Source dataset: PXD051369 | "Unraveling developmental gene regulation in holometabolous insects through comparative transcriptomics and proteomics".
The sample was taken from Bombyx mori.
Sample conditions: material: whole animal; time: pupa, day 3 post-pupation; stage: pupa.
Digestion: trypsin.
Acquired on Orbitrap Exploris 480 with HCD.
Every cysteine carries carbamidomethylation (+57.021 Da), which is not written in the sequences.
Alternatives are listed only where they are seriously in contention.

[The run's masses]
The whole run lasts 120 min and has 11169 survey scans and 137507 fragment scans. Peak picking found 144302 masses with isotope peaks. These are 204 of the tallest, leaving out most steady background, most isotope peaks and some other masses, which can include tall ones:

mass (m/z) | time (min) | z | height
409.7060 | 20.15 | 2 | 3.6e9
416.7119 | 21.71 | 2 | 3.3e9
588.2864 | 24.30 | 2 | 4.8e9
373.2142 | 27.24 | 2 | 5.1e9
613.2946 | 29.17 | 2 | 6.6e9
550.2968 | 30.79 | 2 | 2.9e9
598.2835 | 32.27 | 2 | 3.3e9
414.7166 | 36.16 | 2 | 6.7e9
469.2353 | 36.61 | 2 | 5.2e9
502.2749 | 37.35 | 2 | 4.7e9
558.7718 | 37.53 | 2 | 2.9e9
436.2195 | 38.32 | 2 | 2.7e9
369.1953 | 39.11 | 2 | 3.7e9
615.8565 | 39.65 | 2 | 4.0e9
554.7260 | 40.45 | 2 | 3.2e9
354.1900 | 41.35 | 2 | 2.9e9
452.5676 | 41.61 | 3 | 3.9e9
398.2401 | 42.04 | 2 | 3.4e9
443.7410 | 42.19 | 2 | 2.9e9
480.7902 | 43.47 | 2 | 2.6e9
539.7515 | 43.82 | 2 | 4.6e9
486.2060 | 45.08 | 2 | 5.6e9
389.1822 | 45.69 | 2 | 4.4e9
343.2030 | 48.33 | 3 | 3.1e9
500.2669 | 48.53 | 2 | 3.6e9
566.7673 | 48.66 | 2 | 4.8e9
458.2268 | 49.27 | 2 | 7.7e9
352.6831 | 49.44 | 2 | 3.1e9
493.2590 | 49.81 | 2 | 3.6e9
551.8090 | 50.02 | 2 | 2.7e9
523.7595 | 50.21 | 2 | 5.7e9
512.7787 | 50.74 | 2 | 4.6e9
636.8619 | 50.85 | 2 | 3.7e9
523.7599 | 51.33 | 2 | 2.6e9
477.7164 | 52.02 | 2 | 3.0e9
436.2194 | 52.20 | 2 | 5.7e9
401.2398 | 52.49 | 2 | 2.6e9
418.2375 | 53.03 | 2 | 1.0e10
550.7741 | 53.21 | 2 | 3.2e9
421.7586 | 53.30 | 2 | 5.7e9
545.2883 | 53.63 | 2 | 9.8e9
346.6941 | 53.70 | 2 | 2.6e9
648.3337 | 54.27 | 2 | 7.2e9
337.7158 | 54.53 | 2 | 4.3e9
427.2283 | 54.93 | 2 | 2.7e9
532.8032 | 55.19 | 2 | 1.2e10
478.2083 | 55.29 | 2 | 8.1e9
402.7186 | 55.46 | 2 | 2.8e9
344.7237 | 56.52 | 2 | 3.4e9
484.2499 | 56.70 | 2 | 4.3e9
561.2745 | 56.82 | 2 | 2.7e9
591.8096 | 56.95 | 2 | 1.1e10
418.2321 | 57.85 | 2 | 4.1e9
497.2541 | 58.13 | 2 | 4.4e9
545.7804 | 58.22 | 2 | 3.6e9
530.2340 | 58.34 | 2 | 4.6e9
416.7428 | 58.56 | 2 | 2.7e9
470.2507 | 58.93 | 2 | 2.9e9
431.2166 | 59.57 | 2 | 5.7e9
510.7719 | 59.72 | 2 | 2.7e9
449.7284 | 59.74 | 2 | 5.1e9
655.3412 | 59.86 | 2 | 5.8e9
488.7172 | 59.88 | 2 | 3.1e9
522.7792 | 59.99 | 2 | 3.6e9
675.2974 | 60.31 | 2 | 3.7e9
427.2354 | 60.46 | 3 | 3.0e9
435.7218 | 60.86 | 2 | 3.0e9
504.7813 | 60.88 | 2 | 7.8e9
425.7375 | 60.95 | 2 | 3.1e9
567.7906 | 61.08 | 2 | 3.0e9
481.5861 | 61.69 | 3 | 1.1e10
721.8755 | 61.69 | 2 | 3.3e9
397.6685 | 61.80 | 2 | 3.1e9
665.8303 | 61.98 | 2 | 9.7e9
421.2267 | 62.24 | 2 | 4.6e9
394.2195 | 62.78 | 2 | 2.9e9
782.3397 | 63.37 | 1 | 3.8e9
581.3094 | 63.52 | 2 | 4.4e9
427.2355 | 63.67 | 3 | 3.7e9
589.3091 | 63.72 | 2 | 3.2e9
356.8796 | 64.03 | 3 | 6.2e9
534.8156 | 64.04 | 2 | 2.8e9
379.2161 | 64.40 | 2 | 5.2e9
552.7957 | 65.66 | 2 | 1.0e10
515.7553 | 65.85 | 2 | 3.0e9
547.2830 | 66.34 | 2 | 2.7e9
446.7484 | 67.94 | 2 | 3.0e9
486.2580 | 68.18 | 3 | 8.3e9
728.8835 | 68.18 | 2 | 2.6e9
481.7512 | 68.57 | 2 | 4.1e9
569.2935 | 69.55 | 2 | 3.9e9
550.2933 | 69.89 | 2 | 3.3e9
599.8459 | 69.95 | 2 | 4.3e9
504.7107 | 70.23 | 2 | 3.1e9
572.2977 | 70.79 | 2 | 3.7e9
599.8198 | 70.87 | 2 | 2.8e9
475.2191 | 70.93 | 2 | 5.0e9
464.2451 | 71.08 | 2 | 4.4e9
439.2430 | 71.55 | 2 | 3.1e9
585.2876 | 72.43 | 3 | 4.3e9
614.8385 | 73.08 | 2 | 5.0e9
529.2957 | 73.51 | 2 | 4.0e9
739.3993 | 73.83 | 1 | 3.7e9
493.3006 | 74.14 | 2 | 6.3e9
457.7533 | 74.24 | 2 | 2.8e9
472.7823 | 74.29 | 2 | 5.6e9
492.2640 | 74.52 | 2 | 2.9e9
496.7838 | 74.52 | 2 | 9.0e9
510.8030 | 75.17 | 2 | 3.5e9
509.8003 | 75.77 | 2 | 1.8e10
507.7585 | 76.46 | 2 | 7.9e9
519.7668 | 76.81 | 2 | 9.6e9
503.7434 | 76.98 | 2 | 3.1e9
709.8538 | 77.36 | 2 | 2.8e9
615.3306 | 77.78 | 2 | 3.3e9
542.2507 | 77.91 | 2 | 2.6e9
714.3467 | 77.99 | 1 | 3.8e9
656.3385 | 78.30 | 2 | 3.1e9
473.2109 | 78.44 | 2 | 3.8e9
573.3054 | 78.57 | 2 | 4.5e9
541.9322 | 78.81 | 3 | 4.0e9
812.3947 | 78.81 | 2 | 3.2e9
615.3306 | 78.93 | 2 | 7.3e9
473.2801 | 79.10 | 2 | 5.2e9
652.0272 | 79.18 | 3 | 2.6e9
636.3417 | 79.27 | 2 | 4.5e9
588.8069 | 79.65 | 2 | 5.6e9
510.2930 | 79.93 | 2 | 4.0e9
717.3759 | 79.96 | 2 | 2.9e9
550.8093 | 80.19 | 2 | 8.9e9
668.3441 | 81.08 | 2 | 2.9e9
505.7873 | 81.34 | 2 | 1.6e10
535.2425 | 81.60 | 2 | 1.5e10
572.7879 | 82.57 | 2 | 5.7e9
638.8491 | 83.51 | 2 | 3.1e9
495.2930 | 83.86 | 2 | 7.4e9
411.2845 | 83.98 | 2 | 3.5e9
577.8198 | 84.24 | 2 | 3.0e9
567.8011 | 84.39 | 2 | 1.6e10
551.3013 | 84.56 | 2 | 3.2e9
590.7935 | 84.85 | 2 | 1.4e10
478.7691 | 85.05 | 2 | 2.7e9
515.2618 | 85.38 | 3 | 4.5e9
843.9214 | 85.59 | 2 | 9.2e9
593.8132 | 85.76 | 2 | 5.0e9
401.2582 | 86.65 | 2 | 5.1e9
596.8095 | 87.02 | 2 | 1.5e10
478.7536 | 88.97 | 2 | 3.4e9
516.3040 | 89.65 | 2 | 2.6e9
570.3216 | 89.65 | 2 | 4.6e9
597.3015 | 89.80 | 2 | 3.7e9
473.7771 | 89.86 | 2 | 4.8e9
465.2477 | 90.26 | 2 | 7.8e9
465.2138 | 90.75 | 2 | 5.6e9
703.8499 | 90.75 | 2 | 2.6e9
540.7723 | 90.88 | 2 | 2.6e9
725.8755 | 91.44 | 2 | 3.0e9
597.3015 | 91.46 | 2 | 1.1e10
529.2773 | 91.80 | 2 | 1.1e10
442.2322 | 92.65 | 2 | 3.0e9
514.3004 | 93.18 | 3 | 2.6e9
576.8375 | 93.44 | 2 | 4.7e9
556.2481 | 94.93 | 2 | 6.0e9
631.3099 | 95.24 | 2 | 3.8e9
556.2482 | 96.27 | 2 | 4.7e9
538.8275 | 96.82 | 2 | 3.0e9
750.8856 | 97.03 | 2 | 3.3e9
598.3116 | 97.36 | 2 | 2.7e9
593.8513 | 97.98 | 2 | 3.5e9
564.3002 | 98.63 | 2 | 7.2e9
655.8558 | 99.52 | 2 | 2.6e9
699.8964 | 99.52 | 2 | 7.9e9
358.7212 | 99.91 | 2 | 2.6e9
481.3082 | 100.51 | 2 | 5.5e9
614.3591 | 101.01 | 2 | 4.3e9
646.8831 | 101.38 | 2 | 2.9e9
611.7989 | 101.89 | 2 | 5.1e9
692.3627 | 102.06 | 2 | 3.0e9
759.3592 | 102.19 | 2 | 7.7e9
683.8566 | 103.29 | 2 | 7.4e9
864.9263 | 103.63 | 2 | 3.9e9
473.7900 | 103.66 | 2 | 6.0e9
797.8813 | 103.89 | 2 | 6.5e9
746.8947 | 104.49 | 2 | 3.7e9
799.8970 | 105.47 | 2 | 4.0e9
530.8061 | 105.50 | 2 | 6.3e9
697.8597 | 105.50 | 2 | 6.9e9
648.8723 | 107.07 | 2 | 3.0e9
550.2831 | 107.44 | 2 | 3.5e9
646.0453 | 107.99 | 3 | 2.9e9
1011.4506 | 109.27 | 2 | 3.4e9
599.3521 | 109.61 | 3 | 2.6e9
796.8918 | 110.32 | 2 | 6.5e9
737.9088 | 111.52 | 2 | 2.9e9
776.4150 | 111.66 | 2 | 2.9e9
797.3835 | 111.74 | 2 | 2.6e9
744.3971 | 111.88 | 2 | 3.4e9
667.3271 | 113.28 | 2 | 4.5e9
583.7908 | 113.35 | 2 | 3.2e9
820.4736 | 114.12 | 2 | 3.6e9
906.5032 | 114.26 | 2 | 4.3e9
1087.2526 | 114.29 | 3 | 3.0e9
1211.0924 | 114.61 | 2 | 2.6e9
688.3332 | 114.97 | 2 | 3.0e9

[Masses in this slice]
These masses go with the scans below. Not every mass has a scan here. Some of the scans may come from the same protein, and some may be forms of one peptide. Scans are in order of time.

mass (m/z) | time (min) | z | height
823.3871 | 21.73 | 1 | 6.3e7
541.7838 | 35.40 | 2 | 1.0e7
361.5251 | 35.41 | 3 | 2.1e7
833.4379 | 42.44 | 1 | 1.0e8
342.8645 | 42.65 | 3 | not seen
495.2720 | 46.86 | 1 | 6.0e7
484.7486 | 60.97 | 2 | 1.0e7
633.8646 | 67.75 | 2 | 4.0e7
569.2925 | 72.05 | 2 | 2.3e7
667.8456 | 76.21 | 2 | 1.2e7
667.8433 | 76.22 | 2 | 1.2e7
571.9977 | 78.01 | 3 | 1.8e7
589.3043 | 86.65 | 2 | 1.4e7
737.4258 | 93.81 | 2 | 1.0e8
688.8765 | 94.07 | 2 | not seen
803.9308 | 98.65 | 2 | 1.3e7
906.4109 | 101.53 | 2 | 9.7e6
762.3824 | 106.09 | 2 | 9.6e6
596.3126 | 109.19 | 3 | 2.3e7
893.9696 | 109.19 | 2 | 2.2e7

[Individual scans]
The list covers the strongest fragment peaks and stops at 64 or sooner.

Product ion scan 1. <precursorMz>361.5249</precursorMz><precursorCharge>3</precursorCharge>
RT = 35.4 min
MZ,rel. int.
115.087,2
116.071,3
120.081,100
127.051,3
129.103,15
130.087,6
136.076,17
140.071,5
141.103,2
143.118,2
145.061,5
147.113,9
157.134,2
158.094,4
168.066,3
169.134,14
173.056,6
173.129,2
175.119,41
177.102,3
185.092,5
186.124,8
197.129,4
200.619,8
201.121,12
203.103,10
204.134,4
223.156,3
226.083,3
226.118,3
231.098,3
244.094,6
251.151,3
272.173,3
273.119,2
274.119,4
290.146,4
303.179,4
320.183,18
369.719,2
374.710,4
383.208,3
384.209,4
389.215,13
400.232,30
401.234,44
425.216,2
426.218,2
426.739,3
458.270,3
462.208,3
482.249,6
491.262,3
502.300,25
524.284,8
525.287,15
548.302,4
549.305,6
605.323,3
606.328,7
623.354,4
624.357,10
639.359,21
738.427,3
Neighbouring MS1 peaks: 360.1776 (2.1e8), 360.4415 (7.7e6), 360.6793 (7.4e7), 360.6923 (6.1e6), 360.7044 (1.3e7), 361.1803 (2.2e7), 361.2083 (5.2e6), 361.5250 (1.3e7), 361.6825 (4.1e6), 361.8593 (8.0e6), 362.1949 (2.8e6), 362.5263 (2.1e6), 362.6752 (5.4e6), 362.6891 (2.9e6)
Possible sequences:
* TENVHLVDR (prob. 99%)
From: Uncharacterized protein (A0A8R2M536)
Peak annotations:
175.119  y1
290.146  y2
389.215  y3
502.300  y4
639.359  y5
320.183  y5++
738.427  y6
369.719  y6++
426.739  y7++
491.262  y8++
231.098  b2
158.094  y1-NH3
273.119  y2-NH3
203.103  a2

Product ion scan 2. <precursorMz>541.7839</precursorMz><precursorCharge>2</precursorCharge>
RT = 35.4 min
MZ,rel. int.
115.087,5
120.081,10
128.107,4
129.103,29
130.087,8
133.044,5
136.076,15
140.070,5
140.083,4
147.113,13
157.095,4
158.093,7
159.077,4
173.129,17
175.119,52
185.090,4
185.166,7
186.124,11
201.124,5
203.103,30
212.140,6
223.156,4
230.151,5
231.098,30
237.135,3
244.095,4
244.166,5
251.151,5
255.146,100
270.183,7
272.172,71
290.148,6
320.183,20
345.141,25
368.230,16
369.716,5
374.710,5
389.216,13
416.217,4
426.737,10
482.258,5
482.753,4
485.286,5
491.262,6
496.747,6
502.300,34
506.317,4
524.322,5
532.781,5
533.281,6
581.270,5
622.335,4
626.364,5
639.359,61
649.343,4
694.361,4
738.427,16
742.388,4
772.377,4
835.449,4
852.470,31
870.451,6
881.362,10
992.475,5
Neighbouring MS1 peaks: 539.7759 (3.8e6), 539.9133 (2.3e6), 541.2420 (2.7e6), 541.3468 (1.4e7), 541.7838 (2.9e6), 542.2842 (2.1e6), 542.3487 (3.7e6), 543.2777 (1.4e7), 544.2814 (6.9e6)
Same neutral mass as scan 1, at another charge and at about the same time. The peaks in common include scan 1's y3, y4, y5, y5++, y6, y6++, y7++ and y8++.
Possible sequences:
* TENVHLVDR (prob. 99%)
From: Uncharacterized protein (A0A8R2M536)
Peak annotations:
175.119  y1
290.148  y2
389.216  y3
502.300  y4
639.359  y5
320.183  y5++
738.427  y6
369.716  y6++
852.470  y7
426.737  y7++
491.262  y8++
231.098  b2
345.141  b3
581.270  b5
694.361  b6
158.093  y1-NH3
622.335  y5-NH3
835.449  y7-NH3
482.258  y8-H2O++
482.753  y8-NH3++
203.103  a2
532.781  p-H2O++
223.156  internal-HL-CO
237.135  internal-VH
244.095  internal-EN
251.151  internal-HL
533.281  p-H2O++ M+1

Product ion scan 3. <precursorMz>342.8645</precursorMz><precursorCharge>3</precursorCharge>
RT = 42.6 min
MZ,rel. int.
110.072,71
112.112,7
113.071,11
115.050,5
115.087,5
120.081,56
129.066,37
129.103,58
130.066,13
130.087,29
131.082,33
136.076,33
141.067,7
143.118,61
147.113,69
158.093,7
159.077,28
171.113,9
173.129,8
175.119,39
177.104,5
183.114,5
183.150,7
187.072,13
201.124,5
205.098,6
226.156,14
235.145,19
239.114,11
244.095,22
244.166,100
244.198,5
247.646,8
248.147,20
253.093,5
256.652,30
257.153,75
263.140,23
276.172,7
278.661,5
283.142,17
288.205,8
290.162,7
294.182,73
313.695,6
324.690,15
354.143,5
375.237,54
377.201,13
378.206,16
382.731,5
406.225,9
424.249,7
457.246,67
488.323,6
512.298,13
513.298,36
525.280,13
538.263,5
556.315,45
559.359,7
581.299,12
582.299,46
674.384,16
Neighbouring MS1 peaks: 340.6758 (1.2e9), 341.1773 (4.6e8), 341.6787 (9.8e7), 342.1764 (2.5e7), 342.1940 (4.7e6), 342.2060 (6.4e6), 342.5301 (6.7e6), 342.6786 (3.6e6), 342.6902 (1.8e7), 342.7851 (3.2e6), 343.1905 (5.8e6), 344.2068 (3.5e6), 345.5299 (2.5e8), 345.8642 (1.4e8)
Possible sequences:
* ITHDAISLR via the M+1 peak (prob. 98%)
From: Uncharacterized protein (A0A8R2M536)
Peak annotations:
175.119  y1
288.205  y2
375.237  y3
488.323  y4
559.359  y5
674.384  y6
406.225  y7++
538.263  b5
158.093  y1-NH3
110.072  immonium H

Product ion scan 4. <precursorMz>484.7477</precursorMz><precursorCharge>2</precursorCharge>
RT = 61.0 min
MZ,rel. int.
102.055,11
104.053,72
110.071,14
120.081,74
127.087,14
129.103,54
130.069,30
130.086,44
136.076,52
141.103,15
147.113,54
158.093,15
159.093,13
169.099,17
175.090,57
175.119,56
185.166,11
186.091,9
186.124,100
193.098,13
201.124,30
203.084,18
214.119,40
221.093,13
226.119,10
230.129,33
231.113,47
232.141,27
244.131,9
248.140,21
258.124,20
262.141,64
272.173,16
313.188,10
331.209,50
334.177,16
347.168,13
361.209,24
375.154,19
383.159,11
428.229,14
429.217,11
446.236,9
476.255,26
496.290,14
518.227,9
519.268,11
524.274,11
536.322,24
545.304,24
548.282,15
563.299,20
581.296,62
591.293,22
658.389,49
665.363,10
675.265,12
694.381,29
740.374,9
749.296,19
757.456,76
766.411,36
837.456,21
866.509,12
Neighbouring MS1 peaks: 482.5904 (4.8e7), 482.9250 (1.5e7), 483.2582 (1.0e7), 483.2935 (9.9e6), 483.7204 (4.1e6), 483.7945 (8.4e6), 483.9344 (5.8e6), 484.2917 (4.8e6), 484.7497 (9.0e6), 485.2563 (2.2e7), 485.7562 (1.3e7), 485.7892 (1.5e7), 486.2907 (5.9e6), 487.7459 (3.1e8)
Possible sequences:
* MATETFLR (prob. 99%)
From: Golgi to ER traffic protein 4-like protein (A0A8R2AMN2)
Peak annotations:
175.119  y1
536.322  y4
665.363  y5
766.411  y6
837.456  y7
203.084  b2
158.093  y1-NH3
175.090  a2
102.055  immonium E
104.053  immonium M
120.081  immonium F

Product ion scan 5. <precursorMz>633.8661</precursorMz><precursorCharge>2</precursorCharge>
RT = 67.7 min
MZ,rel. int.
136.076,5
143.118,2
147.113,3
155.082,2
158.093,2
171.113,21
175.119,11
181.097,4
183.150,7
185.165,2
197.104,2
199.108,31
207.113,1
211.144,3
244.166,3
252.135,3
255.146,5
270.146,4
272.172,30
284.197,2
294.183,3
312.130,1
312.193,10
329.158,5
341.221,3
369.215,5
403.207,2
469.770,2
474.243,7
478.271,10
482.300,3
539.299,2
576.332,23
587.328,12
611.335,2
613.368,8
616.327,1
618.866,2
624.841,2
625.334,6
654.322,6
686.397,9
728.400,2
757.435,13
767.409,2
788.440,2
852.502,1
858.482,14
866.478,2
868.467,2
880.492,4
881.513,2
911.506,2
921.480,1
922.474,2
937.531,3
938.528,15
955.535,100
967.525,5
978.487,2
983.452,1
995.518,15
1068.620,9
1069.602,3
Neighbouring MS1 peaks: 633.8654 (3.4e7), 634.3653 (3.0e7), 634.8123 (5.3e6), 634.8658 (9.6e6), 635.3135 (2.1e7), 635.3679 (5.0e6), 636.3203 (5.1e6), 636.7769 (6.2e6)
Possible sequences:
* TPIPTAVIANNR (prob. 90%)
From: Uncharacterized protein (A0A8R2M536)
Peak annotations:
175.119  y1
403.207  y3
474.243  y4
587.328  y5
686.397  y6
757.435  y7
858.482  y8
955.535  y9
478.271  y9++
1068.620  y10
199.108  b2
312.193  b3
158.093  y1-NH3
937.531  y9-H2O
181.097  b2-H2O
294.183  b3-H2O
171.113  a2
284.197  a3
183.150  internal-PI-CO
211.144  internal-PI
252.135  internal-PTA-H2O
270.146  internal-PTA
369.215  internal-PTAV
482.300  internal-PTAVI

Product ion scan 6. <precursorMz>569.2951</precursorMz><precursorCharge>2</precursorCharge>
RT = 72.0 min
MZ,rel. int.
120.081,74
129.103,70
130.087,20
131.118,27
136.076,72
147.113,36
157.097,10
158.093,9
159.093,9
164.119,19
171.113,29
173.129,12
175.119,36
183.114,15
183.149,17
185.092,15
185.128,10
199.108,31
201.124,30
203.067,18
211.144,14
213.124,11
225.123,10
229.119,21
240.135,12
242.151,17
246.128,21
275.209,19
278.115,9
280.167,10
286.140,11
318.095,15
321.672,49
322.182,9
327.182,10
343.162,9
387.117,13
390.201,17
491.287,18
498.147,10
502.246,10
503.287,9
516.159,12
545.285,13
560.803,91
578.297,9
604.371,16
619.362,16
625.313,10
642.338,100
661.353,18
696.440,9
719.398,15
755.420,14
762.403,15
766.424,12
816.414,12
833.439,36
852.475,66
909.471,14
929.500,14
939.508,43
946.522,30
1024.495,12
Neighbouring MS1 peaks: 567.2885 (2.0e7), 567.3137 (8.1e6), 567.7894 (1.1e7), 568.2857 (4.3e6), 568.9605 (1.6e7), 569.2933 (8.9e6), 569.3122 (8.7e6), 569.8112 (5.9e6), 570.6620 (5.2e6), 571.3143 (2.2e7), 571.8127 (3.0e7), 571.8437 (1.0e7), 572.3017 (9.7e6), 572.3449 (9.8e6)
Possible sequences:
* IDFTSAINEK (prob. 99%)
From: FGFR1 oncogene partner 2 homolog (101742062, A0A8R2LZE1)
Peak annotations:
147.113  y1
390.201  y3
503.287  y4
661.353  y6
762.403  y7
909.471  y8
1024.495  y9
229.119  b2
129.103  y1-H2O
130.087  y1-NH3
201.124  a2
120.081  immonium F
Looks chimeric with: IQSDDSLLNDLSEKK (3+, m/z 568.96): b2 242.151, y2 275.209, y4 491.287, y5 604.371, y6 719.398, y7 833.439, y8 946.522

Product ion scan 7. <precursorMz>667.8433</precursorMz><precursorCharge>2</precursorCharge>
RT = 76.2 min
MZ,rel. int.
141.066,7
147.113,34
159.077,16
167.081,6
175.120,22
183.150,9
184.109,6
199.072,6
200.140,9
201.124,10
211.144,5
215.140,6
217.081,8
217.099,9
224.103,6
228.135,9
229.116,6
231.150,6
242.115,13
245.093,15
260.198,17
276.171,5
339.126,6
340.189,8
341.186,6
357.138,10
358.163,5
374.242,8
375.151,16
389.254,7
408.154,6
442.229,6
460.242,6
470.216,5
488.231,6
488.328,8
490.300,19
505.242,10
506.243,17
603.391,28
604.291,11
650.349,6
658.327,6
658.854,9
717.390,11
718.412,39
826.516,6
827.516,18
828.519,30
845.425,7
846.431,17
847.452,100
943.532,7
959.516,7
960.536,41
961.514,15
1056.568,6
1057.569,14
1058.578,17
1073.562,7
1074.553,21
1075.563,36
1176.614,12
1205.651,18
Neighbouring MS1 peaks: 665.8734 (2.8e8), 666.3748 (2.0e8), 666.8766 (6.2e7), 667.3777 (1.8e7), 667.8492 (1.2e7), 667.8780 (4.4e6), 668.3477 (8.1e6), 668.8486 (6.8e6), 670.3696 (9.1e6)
Possible sequences:
* GTTDIEDITTIR (prob. 99%)
From: Uncharacterized protein (A0A8R2M536)
Peak annotations:
175.120  y1
389.254  y3
490.300  y4
603.391  y5
718.412  y6
847.452  y7
960.536  y8
1075.563  y9
1176.614  y10
159.077  b2
375.151  b4
488.231  b5
1057.569  y9-H2O
141.066  b2-H2O
242.115  b3-H2O
357.138  b4-H2O
460.242  a5
199.072  internal-TD-H2O
215.140  internal-IT
217.081  internal-TD
358.163  internal-DIE
1058.578  y9-H2O M+1

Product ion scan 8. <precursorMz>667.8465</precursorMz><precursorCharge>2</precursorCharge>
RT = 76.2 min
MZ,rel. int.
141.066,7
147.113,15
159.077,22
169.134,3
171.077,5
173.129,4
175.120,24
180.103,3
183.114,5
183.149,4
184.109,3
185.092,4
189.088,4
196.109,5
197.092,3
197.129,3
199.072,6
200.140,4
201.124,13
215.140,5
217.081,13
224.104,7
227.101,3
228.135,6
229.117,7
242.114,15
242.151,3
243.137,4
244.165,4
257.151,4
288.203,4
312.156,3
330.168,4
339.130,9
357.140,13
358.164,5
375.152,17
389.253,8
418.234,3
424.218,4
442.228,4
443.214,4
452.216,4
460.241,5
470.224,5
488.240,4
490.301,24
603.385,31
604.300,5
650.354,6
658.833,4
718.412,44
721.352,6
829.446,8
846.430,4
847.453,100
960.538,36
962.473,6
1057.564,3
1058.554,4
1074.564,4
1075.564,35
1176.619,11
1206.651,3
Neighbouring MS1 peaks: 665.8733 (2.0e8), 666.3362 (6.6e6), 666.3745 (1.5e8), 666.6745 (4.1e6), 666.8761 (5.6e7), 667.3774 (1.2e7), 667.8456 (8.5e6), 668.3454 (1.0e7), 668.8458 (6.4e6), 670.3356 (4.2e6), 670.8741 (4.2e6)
Same precursor as scan 7 and at about the same time. The peaks in common include that scan's y3, y4, y5, y6, y7, y8, y9 and y10.
Possible sequences:
* GTTDIEDITTIR (prob. 99%)
From: Uncharacterized protein (A0A8R2M536)
Peak annotations:
175.120  y1
288.203  y2
389.253  y3
490.301  y4
603.385  y5
718.412  y6
847.453  y7
960.538  y8
1075.564  y9
1176.619  y10
159.077  b2
375.152  b4
488.240  b5
829.446  y7-H2O
1057.564  y9-H2O
141.066  b2-H2O
242.114  b3-H2O
357.140  b4-H2O
470.224  b5-H2O
460.241  a5
658.833  p-H2O++
189.088  internal-TD-CO
197.129  internal-IT-H2O
199.072  internal-TD-H2O
201.124  internal-DI-CO
215.140  internal-IT
217.081  internal-TD
229.117  internal-DI
243.137  internal-IE
312.156  internal-TDI-H2O
330.168  internal-TDI
358.164  internal-DIE

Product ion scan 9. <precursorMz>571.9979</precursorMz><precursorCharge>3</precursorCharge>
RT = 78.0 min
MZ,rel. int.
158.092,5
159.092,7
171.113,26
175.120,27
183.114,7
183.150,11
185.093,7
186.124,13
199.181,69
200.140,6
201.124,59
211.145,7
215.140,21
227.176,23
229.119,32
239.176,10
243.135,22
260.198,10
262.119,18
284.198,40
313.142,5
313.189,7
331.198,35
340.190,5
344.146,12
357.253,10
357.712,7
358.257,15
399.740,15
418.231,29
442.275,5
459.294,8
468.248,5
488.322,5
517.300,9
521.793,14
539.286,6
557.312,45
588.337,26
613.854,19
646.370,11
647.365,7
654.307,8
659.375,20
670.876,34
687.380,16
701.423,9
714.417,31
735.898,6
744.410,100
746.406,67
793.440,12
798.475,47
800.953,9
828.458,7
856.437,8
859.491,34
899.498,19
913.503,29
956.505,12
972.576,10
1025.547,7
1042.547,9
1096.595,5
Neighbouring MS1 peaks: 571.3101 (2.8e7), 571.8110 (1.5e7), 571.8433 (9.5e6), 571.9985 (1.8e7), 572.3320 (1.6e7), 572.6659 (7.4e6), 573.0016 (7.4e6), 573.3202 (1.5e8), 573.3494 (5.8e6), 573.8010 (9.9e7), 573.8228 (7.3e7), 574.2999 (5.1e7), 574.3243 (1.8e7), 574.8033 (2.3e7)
Possible sequences:
* LIFNIAAQRPGSVTAR (prob. 99%)
From: Uncharacterized protein (A0A8R2M536)
Peak annotations:
175.120  y1
687.380  y7
521.793  y10++
557.312  y11++
613.854  y12++
670.876  y13++
744.410  y14++
800.953  y15++
227.176  b2
158.092  y1-NH3
1025.547  y10-NH3
1096.595  y11-NH3
735.898  y14-NH3++
199.181  a2
Looks chimeric with: VEDPLEQALK (2+, m/z 571.31): b2 229.119, y2 260.198, b3 344.146, y4 459.294, y5 588.337, y6 701.423, y7 798.475, y8 913.503, y9 1042.547

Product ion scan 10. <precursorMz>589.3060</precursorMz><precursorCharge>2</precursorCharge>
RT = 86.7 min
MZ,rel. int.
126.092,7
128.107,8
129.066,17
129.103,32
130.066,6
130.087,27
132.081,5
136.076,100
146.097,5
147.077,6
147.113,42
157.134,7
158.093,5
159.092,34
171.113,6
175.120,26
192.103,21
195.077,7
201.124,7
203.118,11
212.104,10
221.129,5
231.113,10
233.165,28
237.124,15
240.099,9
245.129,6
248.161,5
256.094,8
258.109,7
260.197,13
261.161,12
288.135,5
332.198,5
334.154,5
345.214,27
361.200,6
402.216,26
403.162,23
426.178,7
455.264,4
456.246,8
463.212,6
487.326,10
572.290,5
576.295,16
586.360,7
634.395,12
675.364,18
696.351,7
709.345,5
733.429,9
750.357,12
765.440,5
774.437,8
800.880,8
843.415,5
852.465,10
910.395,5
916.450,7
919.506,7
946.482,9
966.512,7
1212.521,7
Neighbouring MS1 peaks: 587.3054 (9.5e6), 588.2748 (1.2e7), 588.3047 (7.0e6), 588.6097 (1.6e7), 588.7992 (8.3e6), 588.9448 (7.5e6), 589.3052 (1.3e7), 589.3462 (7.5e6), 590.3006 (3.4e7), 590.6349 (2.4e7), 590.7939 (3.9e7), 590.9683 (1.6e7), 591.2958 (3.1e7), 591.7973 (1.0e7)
Possible sequences:
* NPNSMFGGLIK (prob. 99%)
From: Golgi to ER traffic protein 4-like protein (A0A8R2AMN2)
Peak annotations:
147.113  y1
260.197  y2
487.326  y5
634.395  y6
765.440  y7
852.465  y8
966.512  y9
212.104  b2
129.103  y1-H2O
130.087  y1-NH3
195.077  b2-NH3

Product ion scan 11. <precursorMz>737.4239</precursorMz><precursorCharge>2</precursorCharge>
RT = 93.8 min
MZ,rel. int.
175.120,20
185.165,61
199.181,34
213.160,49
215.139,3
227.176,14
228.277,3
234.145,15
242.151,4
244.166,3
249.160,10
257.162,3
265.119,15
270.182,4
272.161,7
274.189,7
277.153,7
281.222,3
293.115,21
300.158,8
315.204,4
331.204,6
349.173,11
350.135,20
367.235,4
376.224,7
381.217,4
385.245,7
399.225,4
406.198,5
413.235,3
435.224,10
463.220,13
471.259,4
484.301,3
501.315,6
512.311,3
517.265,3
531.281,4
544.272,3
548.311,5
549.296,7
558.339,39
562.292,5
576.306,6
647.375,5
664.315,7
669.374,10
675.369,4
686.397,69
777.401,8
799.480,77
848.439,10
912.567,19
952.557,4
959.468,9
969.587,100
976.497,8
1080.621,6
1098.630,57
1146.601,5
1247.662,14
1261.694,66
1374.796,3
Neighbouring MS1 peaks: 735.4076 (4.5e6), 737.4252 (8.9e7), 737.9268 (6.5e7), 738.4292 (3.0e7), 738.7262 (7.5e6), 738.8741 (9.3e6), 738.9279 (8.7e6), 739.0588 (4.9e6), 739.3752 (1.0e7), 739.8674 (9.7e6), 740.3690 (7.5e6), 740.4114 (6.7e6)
Possible sequences:
* VLYEGLIQGNIVR (prob. 99%)
From: Uncharacterized protein (A0A8R2M536)
Peak annotations:
175.120  y1
274.189  y2
501.315  y4
558.339  y5
686.397  y6
799.480  y7
912.567  y8
969.587  y9
1098.630  y10
1261.694  y11
213.160  b2
376.224  b3
562.292  b5
675.369  b6
257.162  y2-NH3
669.374  y6-NH3
952.557  y9-NH3
1080.621  y10-H2O
185.165  a2
647.375  a6
199.181  internal-LI-CO
227.176  internal-LI
242.151  internal-IQ
249.160  internal-LY-CO
265.119  internal-YE-CO
277.153  internal-LY
293.115  internal-YE
300.158  internal-EGL
350.135  internal-YEG
406.198  internal-LYE
463.220  internal-LYEG

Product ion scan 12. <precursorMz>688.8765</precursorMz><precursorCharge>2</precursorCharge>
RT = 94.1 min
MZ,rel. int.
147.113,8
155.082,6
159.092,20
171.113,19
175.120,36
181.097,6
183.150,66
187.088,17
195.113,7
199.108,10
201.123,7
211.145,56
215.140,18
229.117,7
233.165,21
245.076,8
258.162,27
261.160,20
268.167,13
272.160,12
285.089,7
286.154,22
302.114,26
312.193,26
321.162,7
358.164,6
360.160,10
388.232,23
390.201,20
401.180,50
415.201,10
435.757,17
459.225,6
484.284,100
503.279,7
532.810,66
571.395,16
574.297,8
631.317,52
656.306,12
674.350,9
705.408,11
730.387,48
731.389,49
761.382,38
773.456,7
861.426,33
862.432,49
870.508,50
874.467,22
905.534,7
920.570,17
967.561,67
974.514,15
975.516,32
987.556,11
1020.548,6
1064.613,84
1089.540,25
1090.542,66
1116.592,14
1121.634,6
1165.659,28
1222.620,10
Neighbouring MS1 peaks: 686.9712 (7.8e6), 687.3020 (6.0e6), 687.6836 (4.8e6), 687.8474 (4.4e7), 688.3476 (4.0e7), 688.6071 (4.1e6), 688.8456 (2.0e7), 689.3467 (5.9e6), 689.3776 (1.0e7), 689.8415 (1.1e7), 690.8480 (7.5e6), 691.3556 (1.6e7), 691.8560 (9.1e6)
Possible sequences:
* LFELISSSVPER (prob. 90%)
From: Golgi to ER traffic protein 4-like protein (A0A8R2AMN2)
Peak annotations:
175.120  y1
674.350  y6
761.382  y7
874.467  y8
987.556  y9
1116.592  y10
261.160  b2
390.201  b3
286.154  y2-H2O
233.165  a2
Looks chimeric with: VWDLMVGADNVR (2+, m/z 687.85): y3 388.232, b3 401.180, y5 574.297, y6 631.317, y7 730.387, y8 861.426, y9 974.514, y10 1089.540

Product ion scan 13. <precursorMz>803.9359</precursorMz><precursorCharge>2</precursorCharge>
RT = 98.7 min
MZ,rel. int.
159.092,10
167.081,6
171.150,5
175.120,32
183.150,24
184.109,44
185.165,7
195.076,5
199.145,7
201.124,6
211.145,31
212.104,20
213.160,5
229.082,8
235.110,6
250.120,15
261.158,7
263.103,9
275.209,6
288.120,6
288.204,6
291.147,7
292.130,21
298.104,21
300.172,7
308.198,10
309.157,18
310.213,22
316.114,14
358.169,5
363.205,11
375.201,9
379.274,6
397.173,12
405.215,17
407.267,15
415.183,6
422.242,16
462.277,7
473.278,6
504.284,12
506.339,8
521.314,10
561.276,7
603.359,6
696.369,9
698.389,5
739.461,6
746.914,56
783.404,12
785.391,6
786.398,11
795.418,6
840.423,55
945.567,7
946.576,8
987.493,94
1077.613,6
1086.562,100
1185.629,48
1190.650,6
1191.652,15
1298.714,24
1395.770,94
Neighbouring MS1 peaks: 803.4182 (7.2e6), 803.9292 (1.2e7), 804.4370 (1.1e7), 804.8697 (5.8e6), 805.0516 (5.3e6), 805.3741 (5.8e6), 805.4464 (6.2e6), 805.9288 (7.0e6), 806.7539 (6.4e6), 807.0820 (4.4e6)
Possible sequences:
* NPPLVVFGSSSYALR (prob. 99%)
From: Uncharacterized protein (A0A8R2M536)
Peak annotations:
175.120  y1
288.204  y2
696.369  y6
783.404  y7
840.423  y8
987.493  y9
1086.562  y10
1185.629  y11
1298.714  y12
1395.770  y13
698.389  y13++
746.914  y14++
212.104  b2
309.157  b3
422.242  b4
521.314  b5
195.076  b2-NH3
291.147  b3-H2O
292.130  b3-NH3
405.215  b4-NH3
504.284  b5-NH3
184.109  a2
795.418  p-NH3++
171.150  internal-VV-CO
183.150  internal-PL-CO
185.165  internal-LV-CO
199.145  internal-VV
211.145  internal-PL
213.160  internal-LV
235.110  internal-YA
308.198  internal-PPL
310.213  internal-PLV
407.267  internal-PPLV
506.339  internal-PPLVV

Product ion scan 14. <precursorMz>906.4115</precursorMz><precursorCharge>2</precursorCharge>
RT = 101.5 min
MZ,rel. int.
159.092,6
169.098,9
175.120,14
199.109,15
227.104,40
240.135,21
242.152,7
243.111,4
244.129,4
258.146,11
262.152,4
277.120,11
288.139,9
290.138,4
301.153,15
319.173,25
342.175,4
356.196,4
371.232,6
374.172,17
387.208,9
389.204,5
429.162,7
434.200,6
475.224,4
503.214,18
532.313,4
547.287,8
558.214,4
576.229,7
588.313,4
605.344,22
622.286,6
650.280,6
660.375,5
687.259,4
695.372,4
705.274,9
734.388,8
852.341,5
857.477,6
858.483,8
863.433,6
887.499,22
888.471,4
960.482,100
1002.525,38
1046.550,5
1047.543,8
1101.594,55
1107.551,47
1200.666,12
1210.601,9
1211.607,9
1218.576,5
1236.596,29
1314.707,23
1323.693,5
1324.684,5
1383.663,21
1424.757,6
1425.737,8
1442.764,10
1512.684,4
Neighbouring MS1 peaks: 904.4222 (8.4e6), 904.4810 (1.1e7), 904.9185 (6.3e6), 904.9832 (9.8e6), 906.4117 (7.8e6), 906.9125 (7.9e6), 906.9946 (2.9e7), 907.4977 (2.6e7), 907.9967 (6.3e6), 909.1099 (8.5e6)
Possible sequences:
* SDPEFEFPEEPVFSR (prob. 99%)
From: Uncharacterized protein (A0A8R2M536)
Peak annotations:
175.120  y1
262.152  y2
605.344  y5
734.388  y6
863.433  y7
960.482  y8
1107.551  y9
1236.596  y10
1383.663  y11
429.162  b4
576.229  b5
705.274  b6
852.341  b7
588.313  y5-NH3
1218.576  y10-H2O
687.259  b6-H2O
374.172  internal-PEF
503.214  internal-PEFE
650.280  internal-PEFEF

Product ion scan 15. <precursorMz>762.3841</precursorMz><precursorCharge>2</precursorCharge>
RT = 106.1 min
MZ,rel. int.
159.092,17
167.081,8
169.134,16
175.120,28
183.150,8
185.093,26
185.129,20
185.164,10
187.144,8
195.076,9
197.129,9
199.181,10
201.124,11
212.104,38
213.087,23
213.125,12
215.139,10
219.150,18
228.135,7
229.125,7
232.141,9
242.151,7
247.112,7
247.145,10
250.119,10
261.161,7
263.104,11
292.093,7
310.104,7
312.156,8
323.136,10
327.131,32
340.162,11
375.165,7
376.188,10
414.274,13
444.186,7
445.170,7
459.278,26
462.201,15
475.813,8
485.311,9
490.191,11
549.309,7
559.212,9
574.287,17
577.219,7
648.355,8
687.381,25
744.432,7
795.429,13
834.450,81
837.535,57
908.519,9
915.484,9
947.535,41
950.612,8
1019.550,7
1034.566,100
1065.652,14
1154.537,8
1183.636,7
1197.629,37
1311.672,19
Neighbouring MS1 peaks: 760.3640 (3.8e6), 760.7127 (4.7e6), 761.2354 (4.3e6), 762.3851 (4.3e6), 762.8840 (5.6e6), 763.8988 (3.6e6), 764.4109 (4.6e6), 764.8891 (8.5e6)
Possible sequences:
* DPNYSIFLDNIGR (prob. 90%)
From: Golgi to ER traffic protein 4-like protein (A0A8R2AMN2)
Peak annotations:
175.120  y1
232.141  y2
687.381  y6
834.450  y7
947.535  y8
1034.566  y9
1197.629  y10
1311.672  y11
213.087  b2
327.131  b3
490.191  b4
195.076  b2-H2O
310.104  b3-NH3
559.212  b5-H2O
185.093  a2
462.201  a4
201.124  internal-SI
212.104  internal-PN
228.135  internal-NI
261.161  internal-IF
375.165  internal-PNY
376.188  internal-FLD

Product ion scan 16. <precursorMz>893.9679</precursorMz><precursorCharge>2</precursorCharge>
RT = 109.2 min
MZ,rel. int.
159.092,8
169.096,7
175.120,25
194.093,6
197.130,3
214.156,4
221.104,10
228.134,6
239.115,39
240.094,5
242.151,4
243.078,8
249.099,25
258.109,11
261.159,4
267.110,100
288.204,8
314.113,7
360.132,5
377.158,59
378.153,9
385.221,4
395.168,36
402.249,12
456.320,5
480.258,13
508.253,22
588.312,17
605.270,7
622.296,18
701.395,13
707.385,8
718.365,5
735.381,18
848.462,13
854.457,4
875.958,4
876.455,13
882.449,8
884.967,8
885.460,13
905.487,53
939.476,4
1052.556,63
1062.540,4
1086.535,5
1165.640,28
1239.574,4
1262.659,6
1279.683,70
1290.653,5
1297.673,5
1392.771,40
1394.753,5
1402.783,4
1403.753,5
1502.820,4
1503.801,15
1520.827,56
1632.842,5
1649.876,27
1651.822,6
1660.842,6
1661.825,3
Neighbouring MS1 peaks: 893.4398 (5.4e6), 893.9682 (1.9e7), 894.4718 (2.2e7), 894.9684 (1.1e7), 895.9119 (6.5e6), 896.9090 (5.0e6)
Possible sequences:
* HEQINLFGFLGENIR (prob. 99%)
From: Uncharacterized protein (A0A8R2M536)
Peak annotations:
175.120  y1
288.204  y2
402.249  y3
588.312  y5
701.395  y6
848.462  y7
905.487  y8
1052.556  y9
1165.640  y10
1279.683  y11
1392.771  y12
1520.827  y13
1649.876  y14
267.110  b2
395.168  b3
508.253  b4
622.296  b5
735.381  b6
882.449  b7
939.476  b8
1086.535  b9
385.221  y3-NH3
1262.659  y11-NH3
1502.820  y13-H2O
1503.801  y13-NH3
1632.842  y14-NH3
249.099  b2-H2O
377.158  b3-H2O
605.270  b5-NH3
239.115  a2
480.258  a4
707.385  a6
854.457  a7
884.967  p-H2O++
885.460  p-NH3++
214.156  internal-QI-CO
228.134  internal-IN
242.151  internal-QI
258.109  internal-EQ
261.159  internal-LF

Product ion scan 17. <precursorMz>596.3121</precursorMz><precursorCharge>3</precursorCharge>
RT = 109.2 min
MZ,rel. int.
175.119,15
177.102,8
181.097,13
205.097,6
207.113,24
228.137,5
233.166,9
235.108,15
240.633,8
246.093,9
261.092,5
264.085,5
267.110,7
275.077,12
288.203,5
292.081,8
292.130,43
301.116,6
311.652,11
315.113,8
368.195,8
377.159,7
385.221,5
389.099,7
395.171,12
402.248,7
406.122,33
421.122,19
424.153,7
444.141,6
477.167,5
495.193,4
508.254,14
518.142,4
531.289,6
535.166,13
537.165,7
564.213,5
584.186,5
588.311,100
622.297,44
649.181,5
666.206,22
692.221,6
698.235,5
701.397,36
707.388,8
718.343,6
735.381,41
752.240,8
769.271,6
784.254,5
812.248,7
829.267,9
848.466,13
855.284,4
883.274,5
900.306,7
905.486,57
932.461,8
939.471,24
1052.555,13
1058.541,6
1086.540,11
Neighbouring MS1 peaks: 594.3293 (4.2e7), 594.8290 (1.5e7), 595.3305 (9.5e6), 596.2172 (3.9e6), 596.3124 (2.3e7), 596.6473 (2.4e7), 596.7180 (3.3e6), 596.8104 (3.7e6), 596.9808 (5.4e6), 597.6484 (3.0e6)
Same neutral mass as scan 16, at another charge and at about the same time. Shared peaks include scan 16's y1, y2, y3, y5, y6, y7, y8 and y9.
Possible sequences:
* HEQINLFGFLGENIR (prob. 99%)
From: Uncharacterized protein (A0A8R2M536)
Peak annotations:
175.119  y1
288.203  y2
402.248  y3
531.289  y4
588.311  y5
701.397  y6
848.466  y7
905.486  y8
1052.555  y9
267.110  b2
395.171  b3
508.254  b4
622.297  b5
311.652  b5++
735.381  b6
368.195  b6++
939.471  b8
1086.540  b9
385.221  y3-NH3
377.159  b3-H2O
707.388  a6
1058.541  a9
177.102  internal-FG-CO
205.097  internal-FG
228.137  internal-IN
301.116  internal-GEN

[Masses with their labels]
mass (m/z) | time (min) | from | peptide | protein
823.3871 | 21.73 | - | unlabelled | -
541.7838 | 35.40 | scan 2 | TENVHLVDR | Uncharacterized protein (A0A8R2M536)
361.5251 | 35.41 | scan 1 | TENVHLVDR | Uncharacterized protein (A0A8R2M536)
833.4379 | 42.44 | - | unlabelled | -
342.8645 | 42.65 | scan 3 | ITHDAISLR via the M+1 peak | Uncharacterized protein (A0A8R2M536)
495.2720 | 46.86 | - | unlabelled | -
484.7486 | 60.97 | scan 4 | MATETFLR | Golgi to ER traffic protein 4-like protein (A0A8R2AMN2)
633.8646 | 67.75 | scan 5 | TPIPTAVIANNR | Uncharacterized protein (A0A8R2M536)
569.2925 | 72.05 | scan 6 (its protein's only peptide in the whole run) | IDFTSAINEK | FGFR1 oncogene partner 2 homolog (A0A8R2LZE1) (rests on one peptide)
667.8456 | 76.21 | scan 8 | GTTDIEDITTIR | Uncharacterized protein (A0A8R2M536)
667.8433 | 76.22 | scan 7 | GTTDIEDITTIR | Uncharacterized protein (A0A8R2M536)
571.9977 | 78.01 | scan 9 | LIFNIAAQRPGSVTAR | Uncharacterized protein (A0A8R2M536)
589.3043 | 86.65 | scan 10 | NPNSMFGGLIK | Golgi to ER traffic protein 4-like protein (A0A8R2AMN2)
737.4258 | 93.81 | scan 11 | VLYEGLIQGNIVR | Uncharacterized protein (A0A8R2M536)
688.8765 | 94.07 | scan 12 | LFELISSSVPER | Golgi to ER traffic protein 4-like protein (A0A8R2AMN2)
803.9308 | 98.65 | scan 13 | NPPLVVFGSSSYALR | Uncharacterized protein (A0A8R2M536)
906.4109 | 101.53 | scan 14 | SDPEFEFPEEPVFSR | Uncharacterized protein (A0A8R2M536)
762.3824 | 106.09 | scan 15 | DPNYSIFLDNIGR | Golgi to ER traffic protein 4-like protein (A0A8R2AMN2)
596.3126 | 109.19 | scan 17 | HEQINLFGFLGENIR | Uncharacterized protein (A0A8R2M536)
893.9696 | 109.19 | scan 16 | HEQINLFGFLGENIR | Uncharacterized protein (A0A8R2M536)

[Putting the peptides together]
- Scans 1, 2, 3, 5, 7, 8, 9, 11, 13, 14, 16 and 17: 9 peptides of Uncharacterized protein (A0A8R2M536). These scans cover residues 58-69, 249-263, 275-283, 723-734, 1372-1387, 1409-1436, 1495-1509 and 1537-1545 of its 2127 residues.
- Scans 4, 10, 12 and 15: 4 peptides of Golgi to ER traffic protein 4-like protein (A0A8R2AMN2). These scans cover residues 97-108, 196-203, 256-268 and 281-291 of its 316 residues.